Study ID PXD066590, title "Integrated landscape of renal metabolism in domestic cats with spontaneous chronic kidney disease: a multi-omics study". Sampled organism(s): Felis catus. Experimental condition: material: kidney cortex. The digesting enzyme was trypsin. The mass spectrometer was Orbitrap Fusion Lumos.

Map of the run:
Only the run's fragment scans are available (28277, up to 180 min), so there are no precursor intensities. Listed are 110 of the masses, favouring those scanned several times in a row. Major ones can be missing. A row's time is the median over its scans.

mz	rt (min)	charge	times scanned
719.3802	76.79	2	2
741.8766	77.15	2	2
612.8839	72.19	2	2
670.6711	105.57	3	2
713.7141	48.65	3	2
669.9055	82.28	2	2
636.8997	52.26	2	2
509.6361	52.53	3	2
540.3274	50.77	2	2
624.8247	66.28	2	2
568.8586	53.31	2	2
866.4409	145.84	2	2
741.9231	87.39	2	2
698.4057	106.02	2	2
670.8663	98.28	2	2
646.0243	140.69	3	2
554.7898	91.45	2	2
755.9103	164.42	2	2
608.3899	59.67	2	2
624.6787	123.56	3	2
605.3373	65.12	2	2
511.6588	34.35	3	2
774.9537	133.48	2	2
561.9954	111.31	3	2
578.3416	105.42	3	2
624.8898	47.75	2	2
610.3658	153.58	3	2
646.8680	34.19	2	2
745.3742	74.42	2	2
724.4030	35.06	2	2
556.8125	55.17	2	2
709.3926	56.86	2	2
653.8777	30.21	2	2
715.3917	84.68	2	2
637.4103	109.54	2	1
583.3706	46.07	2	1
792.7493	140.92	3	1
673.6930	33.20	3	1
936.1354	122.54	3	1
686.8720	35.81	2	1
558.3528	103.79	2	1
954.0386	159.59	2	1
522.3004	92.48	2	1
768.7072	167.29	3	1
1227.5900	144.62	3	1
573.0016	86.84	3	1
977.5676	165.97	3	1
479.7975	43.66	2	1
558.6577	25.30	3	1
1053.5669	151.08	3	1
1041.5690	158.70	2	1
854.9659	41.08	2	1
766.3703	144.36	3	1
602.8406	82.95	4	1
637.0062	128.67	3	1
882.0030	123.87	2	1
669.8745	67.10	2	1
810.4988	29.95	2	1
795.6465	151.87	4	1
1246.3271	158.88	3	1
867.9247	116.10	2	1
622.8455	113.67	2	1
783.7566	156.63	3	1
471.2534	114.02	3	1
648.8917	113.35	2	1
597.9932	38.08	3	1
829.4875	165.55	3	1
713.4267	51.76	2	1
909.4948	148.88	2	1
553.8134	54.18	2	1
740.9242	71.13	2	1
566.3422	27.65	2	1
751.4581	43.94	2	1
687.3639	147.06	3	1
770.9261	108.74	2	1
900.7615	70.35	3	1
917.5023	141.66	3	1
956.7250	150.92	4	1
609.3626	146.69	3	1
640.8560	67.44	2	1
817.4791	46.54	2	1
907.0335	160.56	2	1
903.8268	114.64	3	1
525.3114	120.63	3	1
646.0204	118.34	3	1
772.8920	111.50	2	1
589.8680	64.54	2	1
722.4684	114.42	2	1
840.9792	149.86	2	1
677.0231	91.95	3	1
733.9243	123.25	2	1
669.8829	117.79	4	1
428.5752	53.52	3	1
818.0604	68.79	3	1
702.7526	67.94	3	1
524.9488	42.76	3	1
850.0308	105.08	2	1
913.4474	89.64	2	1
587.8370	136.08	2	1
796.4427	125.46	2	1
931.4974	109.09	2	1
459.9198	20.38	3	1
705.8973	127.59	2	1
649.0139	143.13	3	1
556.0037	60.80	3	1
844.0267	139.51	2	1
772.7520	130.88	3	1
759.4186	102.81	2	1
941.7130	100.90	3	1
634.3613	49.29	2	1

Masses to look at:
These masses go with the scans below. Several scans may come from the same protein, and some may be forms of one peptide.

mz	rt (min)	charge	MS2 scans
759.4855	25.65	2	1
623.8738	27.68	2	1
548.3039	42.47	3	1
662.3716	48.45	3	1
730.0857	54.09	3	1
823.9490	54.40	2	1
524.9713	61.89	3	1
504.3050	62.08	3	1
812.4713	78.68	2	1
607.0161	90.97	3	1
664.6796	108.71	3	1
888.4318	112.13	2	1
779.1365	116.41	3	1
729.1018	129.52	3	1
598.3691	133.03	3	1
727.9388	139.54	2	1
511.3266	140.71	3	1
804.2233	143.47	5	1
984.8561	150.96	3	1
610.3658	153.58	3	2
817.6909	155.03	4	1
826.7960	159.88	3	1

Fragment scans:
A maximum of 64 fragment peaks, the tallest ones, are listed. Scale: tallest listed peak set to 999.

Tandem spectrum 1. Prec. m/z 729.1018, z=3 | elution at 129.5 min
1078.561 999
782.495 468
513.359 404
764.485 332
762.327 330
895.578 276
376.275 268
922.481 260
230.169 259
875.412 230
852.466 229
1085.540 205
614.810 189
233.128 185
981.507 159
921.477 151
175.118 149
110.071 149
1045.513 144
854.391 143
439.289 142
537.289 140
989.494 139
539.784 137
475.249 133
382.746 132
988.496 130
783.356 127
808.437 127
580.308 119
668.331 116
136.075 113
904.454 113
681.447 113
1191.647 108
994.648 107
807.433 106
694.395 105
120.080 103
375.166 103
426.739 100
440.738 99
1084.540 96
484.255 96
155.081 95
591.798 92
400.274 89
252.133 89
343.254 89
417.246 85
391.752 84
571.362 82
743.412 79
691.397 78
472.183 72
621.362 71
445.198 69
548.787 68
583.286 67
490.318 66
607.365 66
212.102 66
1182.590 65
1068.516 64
What each peak is:
y1 +R	175.118
y5	607.365
y6 +S	694.395
y8 +GT	852.466
y8++	426.739
y9 +E	981.507
y10 +P	1078.561
y10++	539.784
y11 +L	1191.647
b1 +(tmt)-L	343.254
b2 +G	400.274
b3 +I	513.359
b5 +PA	681.447
b6 +T	782.495
b7 +I	895.578
b8 +V	994.648
b6-H2O	764.485
imm(H)	110.071
whole tag	230.169
Proposed peptide: (tmt)-LGIPATIVLPEGTSPHVVR, 99%
Source protein: L-serine deaminase (SDSL, A0ABI7XTK5)

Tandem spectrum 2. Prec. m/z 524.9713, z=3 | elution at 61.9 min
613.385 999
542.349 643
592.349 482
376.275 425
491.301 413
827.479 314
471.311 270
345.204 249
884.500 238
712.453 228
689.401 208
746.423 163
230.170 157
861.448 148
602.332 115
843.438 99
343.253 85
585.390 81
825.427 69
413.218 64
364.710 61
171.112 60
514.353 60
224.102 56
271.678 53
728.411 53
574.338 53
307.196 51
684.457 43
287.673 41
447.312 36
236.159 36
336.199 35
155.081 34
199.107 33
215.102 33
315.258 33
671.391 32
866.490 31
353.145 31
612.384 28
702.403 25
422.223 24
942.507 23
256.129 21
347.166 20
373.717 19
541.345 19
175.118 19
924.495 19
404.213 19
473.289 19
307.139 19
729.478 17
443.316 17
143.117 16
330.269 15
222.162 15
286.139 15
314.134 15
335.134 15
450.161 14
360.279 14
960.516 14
What each peak is:
y1 +K(tmt)	376.275
y2 +D	491.301
y3 +T	592.349
y4 +P	689.401
y4++	345.204
y5 +G	746.423
y5++	373.717
y6 +D	861.448
y7 +V	960.516
b1 +(tmt)-L	343.253
b2 +Q	471.311
b3 +A	542.349
b4 +A	613.385
b5 +V	712.453
b6 +D	827.479
b7 +G	884.500
y2-H2O	473.289
y3-H2O	574.338
y3-H2O++	287.673
y4-H2O	671.391
y4-H2O++	336.199
y5-H2O	728.411
y5-H2O++	364.710
y6-H2O	843.438
y6-H2O++	422.223
y7-H2O	942.507
b7-H2O	866.490
a1	315.258
a2	443.316
a3	514.353
a4	585.390
a5	684.457
int AV-CO	143.117
int GP	155.081
int AV	171.112
int PT	199.107
int VD	215.102
int GPT	256.129
int AVD	286.139
int PTD	314.134
whole tag	230.170
Proposed peptide: (tmt)-LQAAVDGPTDK(tmt), 99%
Source protein: B-cell receptor-associated protein (BCAP31, A0ABI7VTQ7)

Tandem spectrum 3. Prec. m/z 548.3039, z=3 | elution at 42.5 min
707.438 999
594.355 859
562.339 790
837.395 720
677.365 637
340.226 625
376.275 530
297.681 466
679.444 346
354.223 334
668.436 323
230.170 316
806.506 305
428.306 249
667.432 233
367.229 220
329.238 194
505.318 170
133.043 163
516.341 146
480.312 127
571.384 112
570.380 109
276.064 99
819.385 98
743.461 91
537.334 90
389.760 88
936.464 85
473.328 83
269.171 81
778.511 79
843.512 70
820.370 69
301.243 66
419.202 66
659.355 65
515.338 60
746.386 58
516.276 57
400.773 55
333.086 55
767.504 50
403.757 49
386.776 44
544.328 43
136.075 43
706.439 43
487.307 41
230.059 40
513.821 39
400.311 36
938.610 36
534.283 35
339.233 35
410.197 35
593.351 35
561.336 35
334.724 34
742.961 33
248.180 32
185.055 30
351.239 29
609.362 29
What each peak is:
y1 +K(tmt)	376.275
y2 +E	505.318
y3 +G	562.339
y4 +D	677.365
y5 +C(cam)	837.395
y5++	419.202
y6 +V	936.464
b1 +(tmt)-H	367.229
b2 +L	480.312
b3 +G	537.334
b3++	269.171
b4 +G	594.355
b4++	297.681
b5 +L	707.438
b5++	354.223
b6 +V	806.506
b6++	403.757
y2-H2O	487.307
y3-H2O	544.328
y4-H2O	659.355
y5-H2O	819.385
y5-NH3	820.370
y5-H2O++	410.197
y7-H2O++	516.276
a1	339.233
a5	679.444
a6	778.511
int C(cam)D	276.064
int C(cam)DG	333.086
imm(C(cam))	133.043
whole tag	230.170
Proposed peptide: (tmt)-HLGGLVC(cam)DGEK(tmt), 99%
Source protein: FAD dependent oxidoreductase domain-containing protein (PIPOX, A0ABI8ALK1)

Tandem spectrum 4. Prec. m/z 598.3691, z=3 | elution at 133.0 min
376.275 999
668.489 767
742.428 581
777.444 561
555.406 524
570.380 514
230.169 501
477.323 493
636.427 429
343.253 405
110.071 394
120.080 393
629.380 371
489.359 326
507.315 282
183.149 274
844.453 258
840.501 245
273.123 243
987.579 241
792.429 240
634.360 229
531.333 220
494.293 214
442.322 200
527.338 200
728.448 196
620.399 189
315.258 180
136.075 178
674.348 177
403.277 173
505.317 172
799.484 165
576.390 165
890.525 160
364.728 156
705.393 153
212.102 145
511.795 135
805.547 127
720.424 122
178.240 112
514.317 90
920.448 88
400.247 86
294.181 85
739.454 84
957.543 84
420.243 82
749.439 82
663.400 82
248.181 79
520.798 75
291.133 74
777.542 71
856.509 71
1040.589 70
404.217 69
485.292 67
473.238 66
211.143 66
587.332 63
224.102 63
What each peak is:
y1 +K(tmt)	376.275
y2 +L	489.359
y3 +F	636.427
b4	629.380
b5 +V	728.448
b6 +A	799.484
b7 +G	856.509
b9-H2O	1040.589
imm(F)	120.080
whole tag	230.169
Proposed peptide: (tmt)-ALSQVAGTTVFLK(tmt), 98%
Source protein: L-serine deaminase (SDSL, A0ABI7XTK5)

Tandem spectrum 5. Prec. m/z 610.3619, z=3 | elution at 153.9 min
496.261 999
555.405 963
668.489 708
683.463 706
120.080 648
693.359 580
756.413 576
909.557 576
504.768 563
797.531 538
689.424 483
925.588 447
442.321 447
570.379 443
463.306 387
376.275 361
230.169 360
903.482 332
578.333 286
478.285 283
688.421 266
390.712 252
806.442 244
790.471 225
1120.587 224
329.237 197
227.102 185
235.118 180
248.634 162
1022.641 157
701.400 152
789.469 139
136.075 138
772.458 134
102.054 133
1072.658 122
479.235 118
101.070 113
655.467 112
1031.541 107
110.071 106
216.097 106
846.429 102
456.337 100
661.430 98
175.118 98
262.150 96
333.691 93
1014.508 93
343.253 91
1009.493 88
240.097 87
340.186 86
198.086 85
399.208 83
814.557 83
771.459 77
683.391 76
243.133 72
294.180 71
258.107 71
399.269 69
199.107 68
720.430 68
What each peak is:
y1 +R	175.118
y2 +S	262.150
y3 +H	399.208
y4 +P	496.261
y4++	248.634
y6 +FL	756.413
y7 +F	903.482
y8 +Q	1031.541
b1 +(tmt)-V	329.237
b2 +I	442.321
b3 +L	555.405
b4 +L	668.489
b5 +E	797.531
b6 +Q	925.588
b7 +F	1072.658
y4-NH3	479.235
y8-NH3	1014.508
int PH	235.118
int EQ-H2O	240.097
int LE	243.133
int EQ	258.107
imm(Q)	101.070
imm(E)	102.054
imm(H)	110.071
imm(F)	120.080
whole tag	230.169
Proposed peptide: (tmt)-VILLEQFFLPHSR at M+1, 99%
Source protein: FAD dependent oxidoreductase domain-containing protein (PIPOX, A0ABI8ALK1)

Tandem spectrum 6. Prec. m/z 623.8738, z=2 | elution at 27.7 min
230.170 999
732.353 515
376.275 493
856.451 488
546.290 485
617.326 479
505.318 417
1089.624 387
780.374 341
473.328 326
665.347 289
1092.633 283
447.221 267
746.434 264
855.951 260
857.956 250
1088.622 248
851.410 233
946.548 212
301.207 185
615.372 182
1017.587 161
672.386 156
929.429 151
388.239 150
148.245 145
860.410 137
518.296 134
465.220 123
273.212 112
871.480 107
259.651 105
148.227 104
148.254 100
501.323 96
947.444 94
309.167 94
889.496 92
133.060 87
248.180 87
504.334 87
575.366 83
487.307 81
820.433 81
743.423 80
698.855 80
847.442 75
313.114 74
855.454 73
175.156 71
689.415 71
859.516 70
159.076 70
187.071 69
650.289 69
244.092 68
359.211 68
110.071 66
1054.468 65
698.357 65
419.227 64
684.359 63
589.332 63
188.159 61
What each peak is:
y1 +K(tmt)	376.275
y2 +Q	504.334
y3 +A	575.366
y4 +N	689.415
y5 +G	746.434
y6 +I	859.516
y7 +S	946.548
b1 +(tmt)-A	301.207
b2 +S	388.239
b3 +I	501.323
b5 +GN	672.386
b6 +A	743.423
b7 +Q	871.480
y2-NH3	487.307
a1	273.212
a3	473.328
whole tag	230.170
Proposed peptide: (tmt)-ASIGNAQK(tmt), 90%
Source protein: PDZ and LIM domain 1 (PDLIM1, A0ABI7XWP8)

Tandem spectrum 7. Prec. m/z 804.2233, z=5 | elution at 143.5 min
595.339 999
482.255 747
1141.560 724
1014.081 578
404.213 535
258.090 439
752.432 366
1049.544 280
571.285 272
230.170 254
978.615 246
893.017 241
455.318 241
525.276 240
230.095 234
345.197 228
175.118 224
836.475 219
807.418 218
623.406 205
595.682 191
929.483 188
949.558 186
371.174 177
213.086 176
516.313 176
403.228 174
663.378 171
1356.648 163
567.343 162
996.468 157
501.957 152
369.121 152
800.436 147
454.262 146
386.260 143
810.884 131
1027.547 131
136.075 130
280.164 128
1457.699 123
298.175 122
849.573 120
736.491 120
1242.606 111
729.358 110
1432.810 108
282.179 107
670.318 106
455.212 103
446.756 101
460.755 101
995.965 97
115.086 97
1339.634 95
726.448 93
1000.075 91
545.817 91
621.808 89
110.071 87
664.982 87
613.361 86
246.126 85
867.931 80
What each peak is:
y1 +R	175.118
y3 +LD	403.228
y4 +I	516.313
y5 +F	663.378
y6 +H	800.436
y7 +E	929.483
y9 +PD	1141.560
y9++	571.285
y10 +T	1242.606
y10++	621.808
y11 +N	1356.648
y12 +T	1457.699
y12++	729.358
y13++ +Y	810.884
y16++ +PC(cam)L	995.965
b1 +(tmt)-D	345.197
b2 +H	482.255
b3 +L	595.339
b3++	298.175
b5 +PD	807.418
b5++	404.213
b6++ +L	460.755
b7 +E	1049.544
b7++	525.276
b9++ +PK(tmt)	752.432
b9+++	501.957
b11++ +PA	836.475
b12++ +L	893.017
b12+++	595.682
b13++ +L	949.558
b14++ +E	1014.081
y11-NH3	1339.634
y11-NH3++	670.318
a2	454.262
a3	567.343
int PD	213.086
int PC(cam)-CO	230.095
int PC(cam)	258.090
int PAL	282.179
int PC(cam)L	371.174
int PDLE	455.212
int PK(tmt)	455.318
int PK(tmt)PA	623.406
int PK(tmt)PAL	736.491
int PK(tmt)PALL	849.573
imm(H)	110.071
imm(Y)	136.075
whole tag	230.170
y16++ M+1	996.468
Proposed peptide: (tmt)-DHLPDLEPK(tmt)PALLEPC(cam)LYTNTPDEHFILDR, 99%
Source protein: FAD dependent oxidoreductase domain-containing protein (PIPOX, A0ABI8ALK1)

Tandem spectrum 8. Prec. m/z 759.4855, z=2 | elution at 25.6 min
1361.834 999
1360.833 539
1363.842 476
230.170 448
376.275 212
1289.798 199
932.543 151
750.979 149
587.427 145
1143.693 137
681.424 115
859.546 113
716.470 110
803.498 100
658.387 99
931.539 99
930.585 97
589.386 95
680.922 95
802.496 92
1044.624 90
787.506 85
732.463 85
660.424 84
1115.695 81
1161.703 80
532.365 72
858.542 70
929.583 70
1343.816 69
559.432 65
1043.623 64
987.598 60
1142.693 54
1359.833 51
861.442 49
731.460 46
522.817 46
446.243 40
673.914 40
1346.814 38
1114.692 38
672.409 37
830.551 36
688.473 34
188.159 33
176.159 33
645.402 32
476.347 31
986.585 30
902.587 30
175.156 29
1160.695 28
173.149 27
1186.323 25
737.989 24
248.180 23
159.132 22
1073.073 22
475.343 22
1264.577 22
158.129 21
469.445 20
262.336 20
What each peak is:
y1 +K(tmt)	376.275
y2 +V	475.343
y3 +G	532.365
y4 +G	589.386
y5 +A	660.424
y6 +A	731.460
y7 +A	802.496
y8 +E	931.539
b1 +(tmt)-K(tmt)	587.427
b2 +E	716.470
b3 +A	787.506
b4 +A	858.542
b5 +A	929.583
b7 +GG	1043.623
b8 +V	1142.693
a1	559.432
a2	688.473
a4	830.551
a8	1114.692
whole tag	230.170
Proposed peptide: (tmt)-K(tmt)EAAAGGVK(tmt), 99%
Source protein: B-cell receptor-associated protein (BCAP31, A0ABI7VTQ7)

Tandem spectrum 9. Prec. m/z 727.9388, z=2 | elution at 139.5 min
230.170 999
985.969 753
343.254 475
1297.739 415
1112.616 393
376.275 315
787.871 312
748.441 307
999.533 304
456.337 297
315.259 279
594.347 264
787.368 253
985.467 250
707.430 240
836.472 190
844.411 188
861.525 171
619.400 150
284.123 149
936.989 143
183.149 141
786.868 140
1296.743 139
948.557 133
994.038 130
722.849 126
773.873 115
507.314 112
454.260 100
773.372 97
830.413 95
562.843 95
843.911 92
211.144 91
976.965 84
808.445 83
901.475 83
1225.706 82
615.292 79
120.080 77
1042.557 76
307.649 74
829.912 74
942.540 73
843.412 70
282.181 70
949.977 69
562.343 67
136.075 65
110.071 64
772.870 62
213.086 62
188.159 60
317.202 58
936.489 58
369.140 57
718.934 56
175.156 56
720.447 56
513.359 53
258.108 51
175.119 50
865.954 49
What each peak is:
y1 +K(tmt)	376.275
y2 +M	507.314
y3 +S	594.347
y4 +L	707.430
y5 +E	836.472
y6 +Y	999.533
y7 +L	1112.616
b1 +(tmt)-I	343.254
b2 +L	456.337
b3 +Y	619.400
b4 +E	748.441
b5 +L	861.525
b6 +S	948.557
a1	315.259
a4	720.447
precursor-H2O++	718.934
imm(Y)	136.075
whole tag	230.170
Proposed peptide: (tmt)-ILYELSMK(tmt), 99%
Source protein: FAD dependent oxidoreductase domain-containing protein (PIPOX, A0ABI8ALK1)

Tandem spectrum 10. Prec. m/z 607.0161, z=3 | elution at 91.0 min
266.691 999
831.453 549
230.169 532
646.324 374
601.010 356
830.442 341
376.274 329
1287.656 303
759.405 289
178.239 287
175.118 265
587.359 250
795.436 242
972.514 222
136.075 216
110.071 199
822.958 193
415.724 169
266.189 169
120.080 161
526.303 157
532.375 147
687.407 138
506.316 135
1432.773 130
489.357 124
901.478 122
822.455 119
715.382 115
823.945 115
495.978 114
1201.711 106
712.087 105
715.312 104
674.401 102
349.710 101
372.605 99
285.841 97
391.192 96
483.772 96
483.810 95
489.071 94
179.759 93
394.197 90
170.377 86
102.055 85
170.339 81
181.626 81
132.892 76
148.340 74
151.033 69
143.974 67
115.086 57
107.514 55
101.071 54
What each peak is:
y1 +R	175.118
y2 +K(tmt)	532.375
y2++	266.691
y9++	587.359
b4	646.324
b5 +L	759.405
b6 +A	830.442
b7 +A	901.478
b8 +A	972.514
b11 +LSD	1287.656
b12++ +K(tmt)	822.958
precursor-H2O+++	601.010
imm(E)	102.055
whole tag	230.169
Proposed peptide: (tmt)-SEAELAAALSDK(tmt)R, 99%
Source protein: Lamin B2 (LMNB2, A0ABI7YKX7)

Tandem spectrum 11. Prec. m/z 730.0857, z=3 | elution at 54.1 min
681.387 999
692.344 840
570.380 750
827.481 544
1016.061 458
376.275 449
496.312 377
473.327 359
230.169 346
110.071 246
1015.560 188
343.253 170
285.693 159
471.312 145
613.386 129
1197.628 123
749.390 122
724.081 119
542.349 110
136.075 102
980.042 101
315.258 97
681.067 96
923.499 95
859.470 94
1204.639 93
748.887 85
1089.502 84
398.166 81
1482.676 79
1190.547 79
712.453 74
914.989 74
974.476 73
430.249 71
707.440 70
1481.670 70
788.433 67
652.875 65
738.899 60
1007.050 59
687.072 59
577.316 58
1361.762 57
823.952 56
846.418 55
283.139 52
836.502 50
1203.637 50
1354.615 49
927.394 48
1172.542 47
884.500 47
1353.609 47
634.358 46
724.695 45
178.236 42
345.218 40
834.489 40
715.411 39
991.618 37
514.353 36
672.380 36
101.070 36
Against scan 2, the neutral mass is about 615.34 Da heavier. The peaks in common include scan 2's b1, b2, b3, b4, b5, b6 and b7. Moved by the same mass, divided by the ion's charge: that scan's y1 to 991.618 (y4 here), y4++ to 652.875 (y7++ here), y5 to 1361.762 (y8 here), y5++ to 681.387 (y8++ here).
What each peak is:
y3 +K(tmt)EE	634.358
y4 +K(tmt)	991.618
y4++	496.312
y7++ +PTD	652.875
y8 +G	1361.762
y8++	681.387
y9++ +D	738.899
y10++ +V	788.433
y11++ +A	823.952
y12++ +A	859.470
y13++ +Q	923.499
b1 +(tmt)-L	343.253
b2 +Q	471.312
b3 +A	542.349
b4 +A	613.386
b5 +V	712.453
b6 +D	827.481
b7 +G	884.500
b10 +PTD	1197.628
y8-H2O++	672.380
y13-NH3++	914.989
a1	315.258
a3	514.353
precursor-H2O+++	724.081
imm(Q)	101.070
whole tag	230.169
Proposed peptide: (tmt)-LQAAVDGPTDK(tmt)K(tmt)EE, 99%
Source protein: B-cell receptor-associated protein (BCAP31, A0ABI7VTQ7)
Likely also present: (tmt)-AEFDPGQDTYQHPPK(tmt), 3+, precursor 730.04. Ions: y1 376.275, b2 430.249, y2 473.327, y3 570.380, b3 577.316, b4 692.344, y4 707.440, b6 846.418, b7 974.476, b8 1089.502, b9 1190.547, b10 1353.609, b11 1481.670

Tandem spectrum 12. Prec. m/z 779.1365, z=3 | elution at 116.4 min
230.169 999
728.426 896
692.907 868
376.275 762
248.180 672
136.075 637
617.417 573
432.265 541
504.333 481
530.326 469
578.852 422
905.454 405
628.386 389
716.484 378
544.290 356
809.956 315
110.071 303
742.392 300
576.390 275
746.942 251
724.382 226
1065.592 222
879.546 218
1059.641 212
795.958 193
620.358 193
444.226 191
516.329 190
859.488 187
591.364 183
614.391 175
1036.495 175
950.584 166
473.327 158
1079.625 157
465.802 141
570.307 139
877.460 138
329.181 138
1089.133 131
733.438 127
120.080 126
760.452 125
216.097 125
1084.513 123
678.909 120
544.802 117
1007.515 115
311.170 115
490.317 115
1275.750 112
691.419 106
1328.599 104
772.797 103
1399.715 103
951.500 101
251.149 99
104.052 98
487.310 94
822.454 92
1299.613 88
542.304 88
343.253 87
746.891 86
What each peak is:
y1 +K(tmt)	376.275
y2 +Q	504.333
y3 +L	617.417
y4 +V	716.484
y5 +Y	879.546
y6 +A	950.584
y7 +E	1079.625
y9 +PV	1275.750
b1 +(tmt)-L	343.253
b4++ +K(tmt)ET	465.802
b5 +E	1059.641
b5++	530.326
b6++ +P	578.852
b7++ +V	628.386
b8++ +E	692.907
b9++ +A	728.426
b10++ +Y	809.956
b11++ +V	859.488
y2-NH3	487.310
precursor-H2O+++	772.797
imm(Y)	136.075
whole tag	230.169
Proposed peptide: (tmt)-LK(tmt)ETEPVEAYVLQK(tmt) at M+1, 99%
Source protein: Microtubule associated protein 1B (MAP1B, A0ABI7Y8G7)

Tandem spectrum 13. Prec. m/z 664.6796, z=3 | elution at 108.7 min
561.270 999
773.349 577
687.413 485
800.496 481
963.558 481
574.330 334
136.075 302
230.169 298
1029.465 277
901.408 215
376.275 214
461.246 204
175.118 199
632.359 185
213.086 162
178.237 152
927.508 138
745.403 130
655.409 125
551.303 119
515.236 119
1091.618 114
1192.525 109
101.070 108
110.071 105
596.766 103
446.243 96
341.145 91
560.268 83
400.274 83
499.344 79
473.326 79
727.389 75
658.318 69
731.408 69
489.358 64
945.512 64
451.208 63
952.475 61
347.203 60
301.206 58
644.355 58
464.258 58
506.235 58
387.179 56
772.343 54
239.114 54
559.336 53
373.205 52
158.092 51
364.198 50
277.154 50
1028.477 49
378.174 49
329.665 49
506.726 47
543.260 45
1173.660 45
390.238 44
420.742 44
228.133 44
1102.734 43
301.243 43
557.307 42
What each peak is:
y1 +R	175.118
y3 +TA	347.203
y4 +N	461.246
y5 +L	574.330
y6 +I	687.413
y7 +L	800.496
y8 +Y	963.558
y9 +Q	1091.618
b2 +(tmt)-SE	446.243
b3 +D	561.270
b4 +P	658.318
b5 +D	773.349
b6 +Q	901.408
b7 +Q	1029.465
b8 +Y	1192.525
y1-NH3	158.092
y5-NH3	557.307
b3-H2O	543.260
int DP	213.086
int LN	228.133
int YL	277.154
int PDQ	341.145
int YLI	390.238
imm(Q)	101.070
imm(Y)	136.075
whole tag	230.169
Proposed peptide: (tmt)-SEDPDQQYLILNTAR, 99%
Source protein: Vacuolar protein sorting-associated protein 35 (VPS35, A0ABI7W6R7)

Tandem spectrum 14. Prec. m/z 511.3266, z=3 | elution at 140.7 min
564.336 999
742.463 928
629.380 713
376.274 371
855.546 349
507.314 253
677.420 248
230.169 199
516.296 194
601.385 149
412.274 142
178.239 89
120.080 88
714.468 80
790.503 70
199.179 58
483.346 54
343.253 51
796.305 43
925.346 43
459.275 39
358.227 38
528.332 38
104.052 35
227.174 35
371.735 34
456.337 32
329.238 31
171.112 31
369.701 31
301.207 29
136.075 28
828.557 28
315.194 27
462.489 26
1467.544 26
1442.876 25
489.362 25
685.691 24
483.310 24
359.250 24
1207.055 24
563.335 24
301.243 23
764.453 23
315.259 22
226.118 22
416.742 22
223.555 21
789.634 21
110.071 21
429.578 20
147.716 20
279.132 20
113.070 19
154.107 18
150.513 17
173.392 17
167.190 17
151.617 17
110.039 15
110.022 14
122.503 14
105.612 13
What each peak is:
y1 +K(tmt)	376.274
y2 +M	507.314
y3 +G	564.336
y4 +L	677.420
y5 +L	790.503
b1 +(tmt)-Q	358.227
b2 +T	459.275
b3 +G	516.296
b4 +L	629.380
b5 +L	742.463
b6 +L	855.546
y1-NH3	359.250
a4	601.385
a5	714.468
int GL	171.112
int LL-CO	199.179
int LL	227.174
imm(M)	104.052
whole tag	230.169
Proposed peptide: (tmt)-QTGLLLLGMK(tmt), 99%
Source protein: FAD dependent oxidoreductase domain-containing protein (PIPOX, A0ABI8ALK1)

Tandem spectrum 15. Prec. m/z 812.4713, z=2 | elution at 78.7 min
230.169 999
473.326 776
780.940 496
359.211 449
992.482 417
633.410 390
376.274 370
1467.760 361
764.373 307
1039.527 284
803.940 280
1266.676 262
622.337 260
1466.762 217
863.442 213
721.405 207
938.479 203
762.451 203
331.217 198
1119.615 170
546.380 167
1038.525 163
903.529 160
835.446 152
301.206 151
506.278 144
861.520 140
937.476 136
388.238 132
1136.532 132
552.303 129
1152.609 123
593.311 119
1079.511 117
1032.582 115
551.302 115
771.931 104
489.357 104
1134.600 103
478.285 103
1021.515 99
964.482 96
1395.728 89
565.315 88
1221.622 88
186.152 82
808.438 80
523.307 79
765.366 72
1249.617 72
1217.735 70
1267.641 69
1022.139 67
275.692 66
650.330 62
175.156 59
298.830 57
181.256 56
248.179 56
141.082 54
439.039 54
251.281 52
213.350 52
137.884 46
What each peak is:
y1 +K(tmt)	376.274
y2 +P	473.326
y6	903.529
b1 +(tmt)-A	301.206
b2 +S	388.238
b3 +Y	551.302
b4 +A	622.337
b5 +V	721.405
b6 +S	808.438
b7 +E	937.476
b8 +T	1038.525
a3	523.307
whole tag	230.169
Proposed peptide: (tmt)-ASYAVSETIPK(tmt), 99%
Source protein: X-prolyl aminopeptidase 1 (XPNPEP1, A0ABI7W044)
Likely also present: (tmt)-EFSGNVESGLK(tmt), 2+, precursor 812.95. Ions: y2 489.357, b2 506.278, y3 546.380, b3 593.311, y4 633.410, b4 650.330, y5 762.451, b5 764.373, y6 861.520, b6 863.442, b7 992.482, y8 1032.582, b8 1079.511, y9 1119.615, b9 1136.532, b10 1249.617, y10 1266.676

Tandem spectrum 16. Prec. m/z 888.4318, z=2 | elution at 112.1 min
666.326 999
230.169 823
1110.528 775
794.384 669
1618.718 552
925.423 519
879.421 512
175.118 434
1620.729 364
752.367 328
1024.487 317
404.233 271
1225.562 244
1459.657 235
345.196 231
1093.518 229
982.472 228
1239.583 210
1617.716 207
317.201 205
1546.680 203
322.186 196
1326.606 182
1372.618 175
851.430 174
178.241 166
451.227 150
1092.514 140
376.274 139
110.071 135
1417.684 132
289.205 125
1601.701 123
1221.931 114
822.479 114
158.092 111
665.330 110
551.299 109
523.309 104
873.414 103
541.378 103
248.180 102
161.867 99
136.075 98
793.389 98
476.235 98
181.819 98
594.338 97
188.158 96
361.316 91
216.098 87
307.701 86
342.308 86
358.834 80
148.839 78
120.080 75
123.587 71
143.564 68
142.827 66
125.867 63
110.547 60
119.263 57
What each peak is:
y1 +R	175.118
y6	665.330
y7 +S	752.367
y8 +V	851.430
y9 +M	982.472
y10 +Q	1110.528
y11 +D	1225.562
y12 +F	1372.618
y13 +S	1459.657
b1 +(tmt)-S	317.201
b2 +S	404.233
b3 +F	551.299
b4 +D	666.326
b5 +Q	794.384
b6 +M	925.423
b7 +V	1024.487
b10 +SGA	1239.583
b11 +S	1326.606
y1-NH3	158.092
y10-H2O	1092.514
b8-H2O	1093.518
a1	289.205
a3	523.309
precursor-H2O++	879.421
int SGA	216.098
imm(F)	120.080
whole tag	230.169
Proposed peptide: (tmt)-SSFDQMVSGASFQR, 99%
Source protein: oxoglutarate dehydrogenase (succinyl-transferring) (OGDHL, A0ABI7WQU9)

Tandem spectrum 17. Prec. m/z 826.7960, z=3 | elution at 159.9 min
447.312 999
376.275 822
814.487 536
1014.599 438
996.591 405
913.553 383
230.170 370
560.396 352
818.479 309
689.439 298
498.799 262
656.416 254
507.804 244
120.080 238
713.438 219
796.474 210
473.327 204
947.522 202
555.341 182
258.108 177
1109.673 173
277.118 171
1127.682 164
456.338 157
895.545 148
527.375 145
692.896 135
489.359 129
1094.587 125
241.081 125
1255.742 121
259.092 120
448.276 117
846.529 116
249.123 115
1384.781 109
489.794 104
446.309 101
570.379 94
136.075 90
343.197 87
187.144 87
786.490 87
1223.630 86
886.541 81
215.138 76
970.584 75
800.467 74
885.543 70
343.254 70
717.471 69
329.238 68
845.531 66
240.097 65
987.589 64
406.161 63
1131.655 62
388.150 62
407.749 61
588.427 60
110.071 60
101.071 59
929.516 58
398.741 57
What each peak is:
y1 +K(tmt)	376.275
y2 +A	447.312
y3 +I	560.396
y4 +E	689.439
y5 +E	818.479
y6 +E	947.522
y7 +F	1094.587
y8 +E	1223.630
b1 +(tmt)-L	343.254
b2 +I	456.338
b3 +A	527.375
b4 +E	656.416
b5 +G	713.438
b6 +T	814.487
b7 +V	913.553
b8 +T	1014.599
b9 +L	1127.682
b10 +Q	1255.742
b11 +E	1384.781
y5-H2O	800.467
y6-H2O	929.516
b6-H2O	796.474
b7-H2O	895.545
b8-H2O	996.591
b9-H2O	1109.673
a6	786.490
int TL-CO	187.144
int TL	215.138
int QE-H2O	240.097
int EE-H2O	241.081
int EF-CO	249.123
int QE	258.108
int EE	259.092
int EF	277.118
int TLQ	343.197
int EFE-H2O	388.150
int EFE	406.161
imm(Q)	101.071
imm(F)	120.080
whole tag	230.170
Proposed peptide: (tmt)-LIAEGTVTLQEFEEEIAK(tmt), 99%
Source protein: oxoglutarate dehydrogenase (succinyl-transferring) (OGDHL, A0ABI7WQU9)

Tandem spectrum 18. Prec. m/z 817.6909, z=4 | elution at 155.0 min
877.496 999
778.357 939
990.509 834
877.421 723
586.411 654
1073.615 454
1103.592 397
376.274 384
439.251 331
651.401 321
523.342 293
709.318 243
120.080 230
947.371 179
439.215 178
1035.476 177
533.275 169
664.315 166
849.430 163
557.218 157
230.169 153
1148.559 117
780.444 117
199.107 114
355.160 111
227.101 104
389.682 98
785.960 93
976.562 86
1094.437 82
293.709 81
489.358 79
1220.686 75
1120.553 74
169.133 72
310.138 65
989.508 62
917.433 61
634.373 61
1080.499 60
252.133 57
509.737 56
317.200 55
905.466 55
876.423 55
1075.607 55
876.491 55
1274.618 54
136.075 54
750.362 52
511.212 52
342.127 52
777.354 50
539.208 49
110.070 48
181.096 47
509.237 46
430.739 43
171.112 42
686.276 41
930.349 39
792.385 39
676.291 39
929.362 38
What each peak is:
y1 +K(tmt)	376.274
y2 +L	489.358
y3 +P	586.411
y3++	293.709
b1 +(tmt)-S	317.200
b4 +MTC(cam)	709.318
b8	1035.476
b9 +I	1148.559
int PED	342.127
imm(H)	110.070
whole tag	230.169
Proposed peptide: (tmt)-SMTC(cam)PATGIPEDVLTHIGEVASSVPLK(tmt), 90%
Source protein: oxoglutarate dehydrogenase (succinyl-transferring) (OGDHL, A0ABI7WQU9)
Likely also present: (tmt)-SSEMNVLIPTEGGDFNEFPVPEQFK(tmt), 4+, precursor 818.17. Ions: y2 523.342, b3 533.275, y3 651.401, b4 664.315, b5 778.357, y4 780.444, b6 877.421, y5 877.496, y6 976.562, b7 990.509, y7 1073.615, b8 1103.592, y8 1220.686

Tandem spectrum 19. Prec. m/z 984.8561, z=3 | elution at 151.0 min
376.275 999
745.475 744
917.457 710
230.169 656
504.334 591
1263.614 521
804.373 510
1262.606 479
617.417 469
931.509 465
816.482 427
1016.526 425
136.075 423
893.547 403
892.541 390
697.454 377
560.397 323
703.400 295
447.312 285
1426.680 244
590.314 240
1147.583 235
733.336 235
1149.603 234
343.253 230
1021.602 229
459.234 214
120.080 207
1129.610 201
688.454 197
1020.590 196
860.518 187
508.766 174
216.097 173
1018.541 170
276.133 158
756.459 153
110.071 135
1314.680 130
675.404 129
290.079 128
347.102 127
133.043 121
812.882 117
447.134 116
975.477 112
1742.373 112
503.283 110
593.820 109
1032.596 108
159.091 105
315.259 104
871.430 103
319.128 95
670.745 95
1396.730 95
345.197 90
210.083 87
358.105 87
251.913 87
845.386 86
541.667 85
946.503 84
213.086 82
What each peak is:
y1 +K(tmt)	376.275
y2 +A	447.312
y3 +L	560.397
y4 +H	697.454
y5 +Y	860.518
y7 +TA	1032.596
y10 +GC(cam)F	1396.730
b1 +(tmt)-D	345.197
b4 +LC(cam)D	733.336
b5 +A	804.373
b6 +I	917.457
b7 +V	1016.526
b8 +I	1129.610
b11 +GAG	1314.680
a3	590.314
int C(cam)DA	347.102
imm(H)	110.071
imm(F)	120.080
imm(C(cam))	133.043
imm(Y)	136.075
whole tag	230.169
Proposed peptide: (tmt)-DLC(cam)DAIVIGAGIQGC(cam)FTAYHLAK(tmt) at M+1, 98%
Source protein: FAD dependent oxidoreductase domain-containing protein (PIPOX, A0ABI8ALK1)

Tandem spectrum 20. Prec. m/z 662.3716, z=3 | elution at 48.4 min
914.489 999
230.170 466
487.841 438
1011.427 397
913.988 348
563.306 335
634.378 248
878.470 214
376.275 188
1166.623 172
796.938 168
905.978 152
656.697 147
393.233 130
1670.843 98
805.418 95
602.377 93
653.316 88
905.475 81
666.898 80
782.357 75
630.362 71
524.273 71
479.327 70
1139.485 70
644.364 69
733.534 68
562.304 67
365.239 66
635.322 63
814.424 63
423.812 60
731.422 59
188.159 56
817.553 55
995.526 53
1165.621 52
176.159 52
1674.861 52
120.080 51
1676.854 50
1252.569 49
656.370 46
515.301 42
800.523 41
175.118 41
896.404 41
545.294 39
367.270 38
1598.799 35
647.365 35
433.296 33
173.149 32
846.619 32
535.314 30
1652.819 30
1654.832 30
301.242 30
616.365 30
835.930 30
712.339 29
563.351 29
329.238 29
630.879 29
What each peak is:
y1 +K(tmt)	376.275
y2 +K(tmt)	733.534
y2++	367.270
y3 +L	846.619
y3++	423.812
y4++ +Q	487.841
y6++ +ND	602.377
y7++ +E	666.898
y8++ +E	731.422
y9++ +M	796.938
b1 +(tmt)-Y	393.233
b2 +M	524.273
b3 +E	653.316
b4 +E	782.357
b5 +N	896.404
b6 +D	1011.427
b7 +Q	1139.485
b8 +L	1252.569
b9++ +K(tmt)	805.418
y4-NH3++	479.327
a1	365.239
precursor-H2O+++	656.370
precursor-NH3+++	656.697
whole tag	230.170
Proposed peptide: (tmt)-YMEENDQLK(tmt)K(tmt), 99%
Source protein: B-cell receptor-associated protein (BCAP31, A0ABI7VTQ7)

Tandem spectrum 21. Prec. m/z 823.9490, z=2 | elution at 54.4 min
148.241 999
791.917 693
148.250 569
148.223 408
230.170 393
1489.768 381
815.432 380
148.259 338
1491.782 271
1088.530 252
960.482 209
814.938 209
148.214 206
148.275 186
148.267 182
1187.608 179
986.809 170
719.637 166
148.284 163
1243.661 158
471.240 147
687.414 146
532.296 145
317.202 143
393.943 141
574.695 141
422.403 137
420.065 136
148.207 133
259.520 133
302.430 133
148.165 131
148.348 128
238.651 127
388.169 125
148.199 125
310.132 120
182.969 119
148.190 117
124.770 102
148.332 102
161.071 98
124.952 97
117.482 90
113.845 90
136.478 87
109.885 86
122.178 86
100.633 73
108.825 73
What each peak is:
y6	687.414
y11	1243.661
b1 +(tmt)-S	317.202
b3 +SQ	532.296
b7	960.482
b9 +QV	1187.608
precursor-H2O++	814.938
precursor-NH3++	815.432
whole tag	230.170
Proposed peptide: (tmt)-SSQGLEEQVAITR, 99%
Source protein: oxoglutarate dehydrogenase (succinyl-transferring) (OGDHL, A0ABI7WQU9)

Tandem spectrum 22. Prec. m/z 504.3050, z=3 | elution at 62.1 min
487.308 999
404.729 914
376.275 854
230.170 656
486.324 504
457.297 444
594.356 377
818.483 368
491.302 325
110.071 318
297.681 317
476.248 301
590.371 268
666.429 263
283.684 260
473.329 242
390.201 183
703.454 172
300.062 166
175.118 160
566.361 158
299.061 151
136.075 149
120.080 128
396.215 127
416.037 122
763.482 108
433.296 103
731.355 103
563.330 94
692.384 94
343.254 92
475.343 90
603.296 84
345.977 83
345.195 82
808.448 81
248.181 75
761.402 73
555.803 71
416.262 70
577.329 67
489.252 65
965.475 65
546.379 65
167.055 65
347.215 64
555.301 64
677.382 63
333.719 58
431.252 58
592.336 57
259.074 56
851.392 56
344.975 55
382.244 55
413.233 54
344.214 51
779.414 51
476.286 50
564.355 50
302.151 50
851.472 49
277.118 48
What each peak is:
y1 +K(tmt)	376.275
y2 +D	491.302
y3 +V	590.371
y4 +L	703.454
y5 +D	818.483
b1 +(tmt)-I	343.254
b2 +N	457.297
b3 +H	594.356
b3++	297.681
b4++ +V	347.215
b5 +D	808.448
b5++	404.729
b3-NH3	577.329
b5-NH3++	396.215
a3	566.361
imm(H)	110.071
whole tag	230.170
Proposed peptide: (tmt)-INHVDLVDK(tmt), 99%
Source protein: PDZ domain-containing protein (PARD3B, A0ABI7ZEG3)

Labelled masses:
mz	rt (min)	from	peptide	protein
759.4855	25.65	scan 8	(tmt)-K(tmt)EAAAGGVK(tmt)	BCAP31
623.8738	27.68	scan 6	(tmt)-ASIGNAQK(tmt)	PDLIM1
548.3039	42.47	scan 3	(tmt)-HLGGLVC(cam)DGEK(tmt)	PIPOX
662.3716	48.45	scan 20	(tmt)-YMEENDQLK(tmt)K(tmt)	BCAP31
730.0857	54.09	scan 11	(tmt)-LQAAVDGPTDK(tmt)K(tmt)EE	BCAP31
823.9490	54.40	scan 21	(tmt)-SSQGLEEQVAITR	OGDHL
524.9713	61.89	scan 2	(tmt)-LQAAVDGPTDK(tmt)	BCAP31
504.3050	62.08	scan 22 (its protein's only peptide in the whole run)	(tmt)-INHVDLVDK(tmt)	PARD3B (rests on one peptide)
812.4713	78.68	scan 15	(tmt)-ASYAVSETIPK(tmt)	XPNPEP1
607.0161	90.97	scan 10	(tmt)-SEAELAAALSDK(tmt)R	LMNB2
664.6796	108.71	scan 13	(tmt)-SEDPDQQYLILNTAR	VPS35
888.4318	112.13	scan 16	(tmt)-SSFDQMVSGASFQR	OGDHL
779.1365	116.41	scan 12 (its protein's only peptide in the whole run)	(tmt)-LK(tmt)ETEPVEAYVLQK(tmt) at M+1	MAP1B (rests on one peptide)
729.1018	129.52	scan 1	(tmt)-LGIPATIVLPEGTSPHVVR	SDSL
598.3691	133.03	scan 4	(tmt)-ALSQVAGTTVFLK(tmt)	SDSL
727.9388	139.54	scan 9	(tmt)-ILYELSMK(tmt)	PIPOX
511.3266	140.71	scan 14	(tmt)-QTGLLLLGMK(tmt)	PIPOX
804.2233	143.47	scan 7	(tmt)-DHLPDLEPK(tmt)PALLEPC(cam)LYTNTPDEHFILDR	PIPOX
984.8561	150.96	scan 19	(tmt)-DLC(cam)DAIVIGAGIQGC(cam)FTAYHLAK(tmt) at M+1	PIPOX
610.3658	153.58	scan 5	(tmt)-VILLEQFFLPHSR at M+1	PIPOX
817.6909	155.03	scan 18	(tmt)-SMTC(cam)PATGIPEDVLTHIGEVASSVPLK(tmt)	OGDHL
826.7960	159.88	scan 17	(tmt)-LIAEGTVTLQEFEEEIAK(tmt)	OGDHL

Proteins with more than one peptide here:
- Scans 1 and 4: 2 peptides of L-serine deaminase (SDSL, A0ABI7XTK5). These scans cover residues 25-37 and 99-117 of its 342 residues.
- Scans 2, 8, 11 and 20: 4 peptides of B-cell receptor-associated protein (BCAP31, A0ABI7VTQ7). These scans cover residues 267-284 and 350-363 of its 363 residues.
- Scans 3, 5, 7, 9, 14 and 19: 6 peptides of FAD dependent oxidoreductase domain-containing protein (PIPOX, A0ABI8ALK1). These scans cover residues 6-28, 33-45, 89-98, 164-174, 306-335 and 362-369 of its 392 residues.
- Scans 16, 17, 18 and 21: 4 peptides of oxoglutarate dehydrogenase (succinyl-transferring) (OGDHL, A0ABI7WQU9). These scans cover residues 527-544, 584-610, 852-865 and 899-911 of its 1006 residues.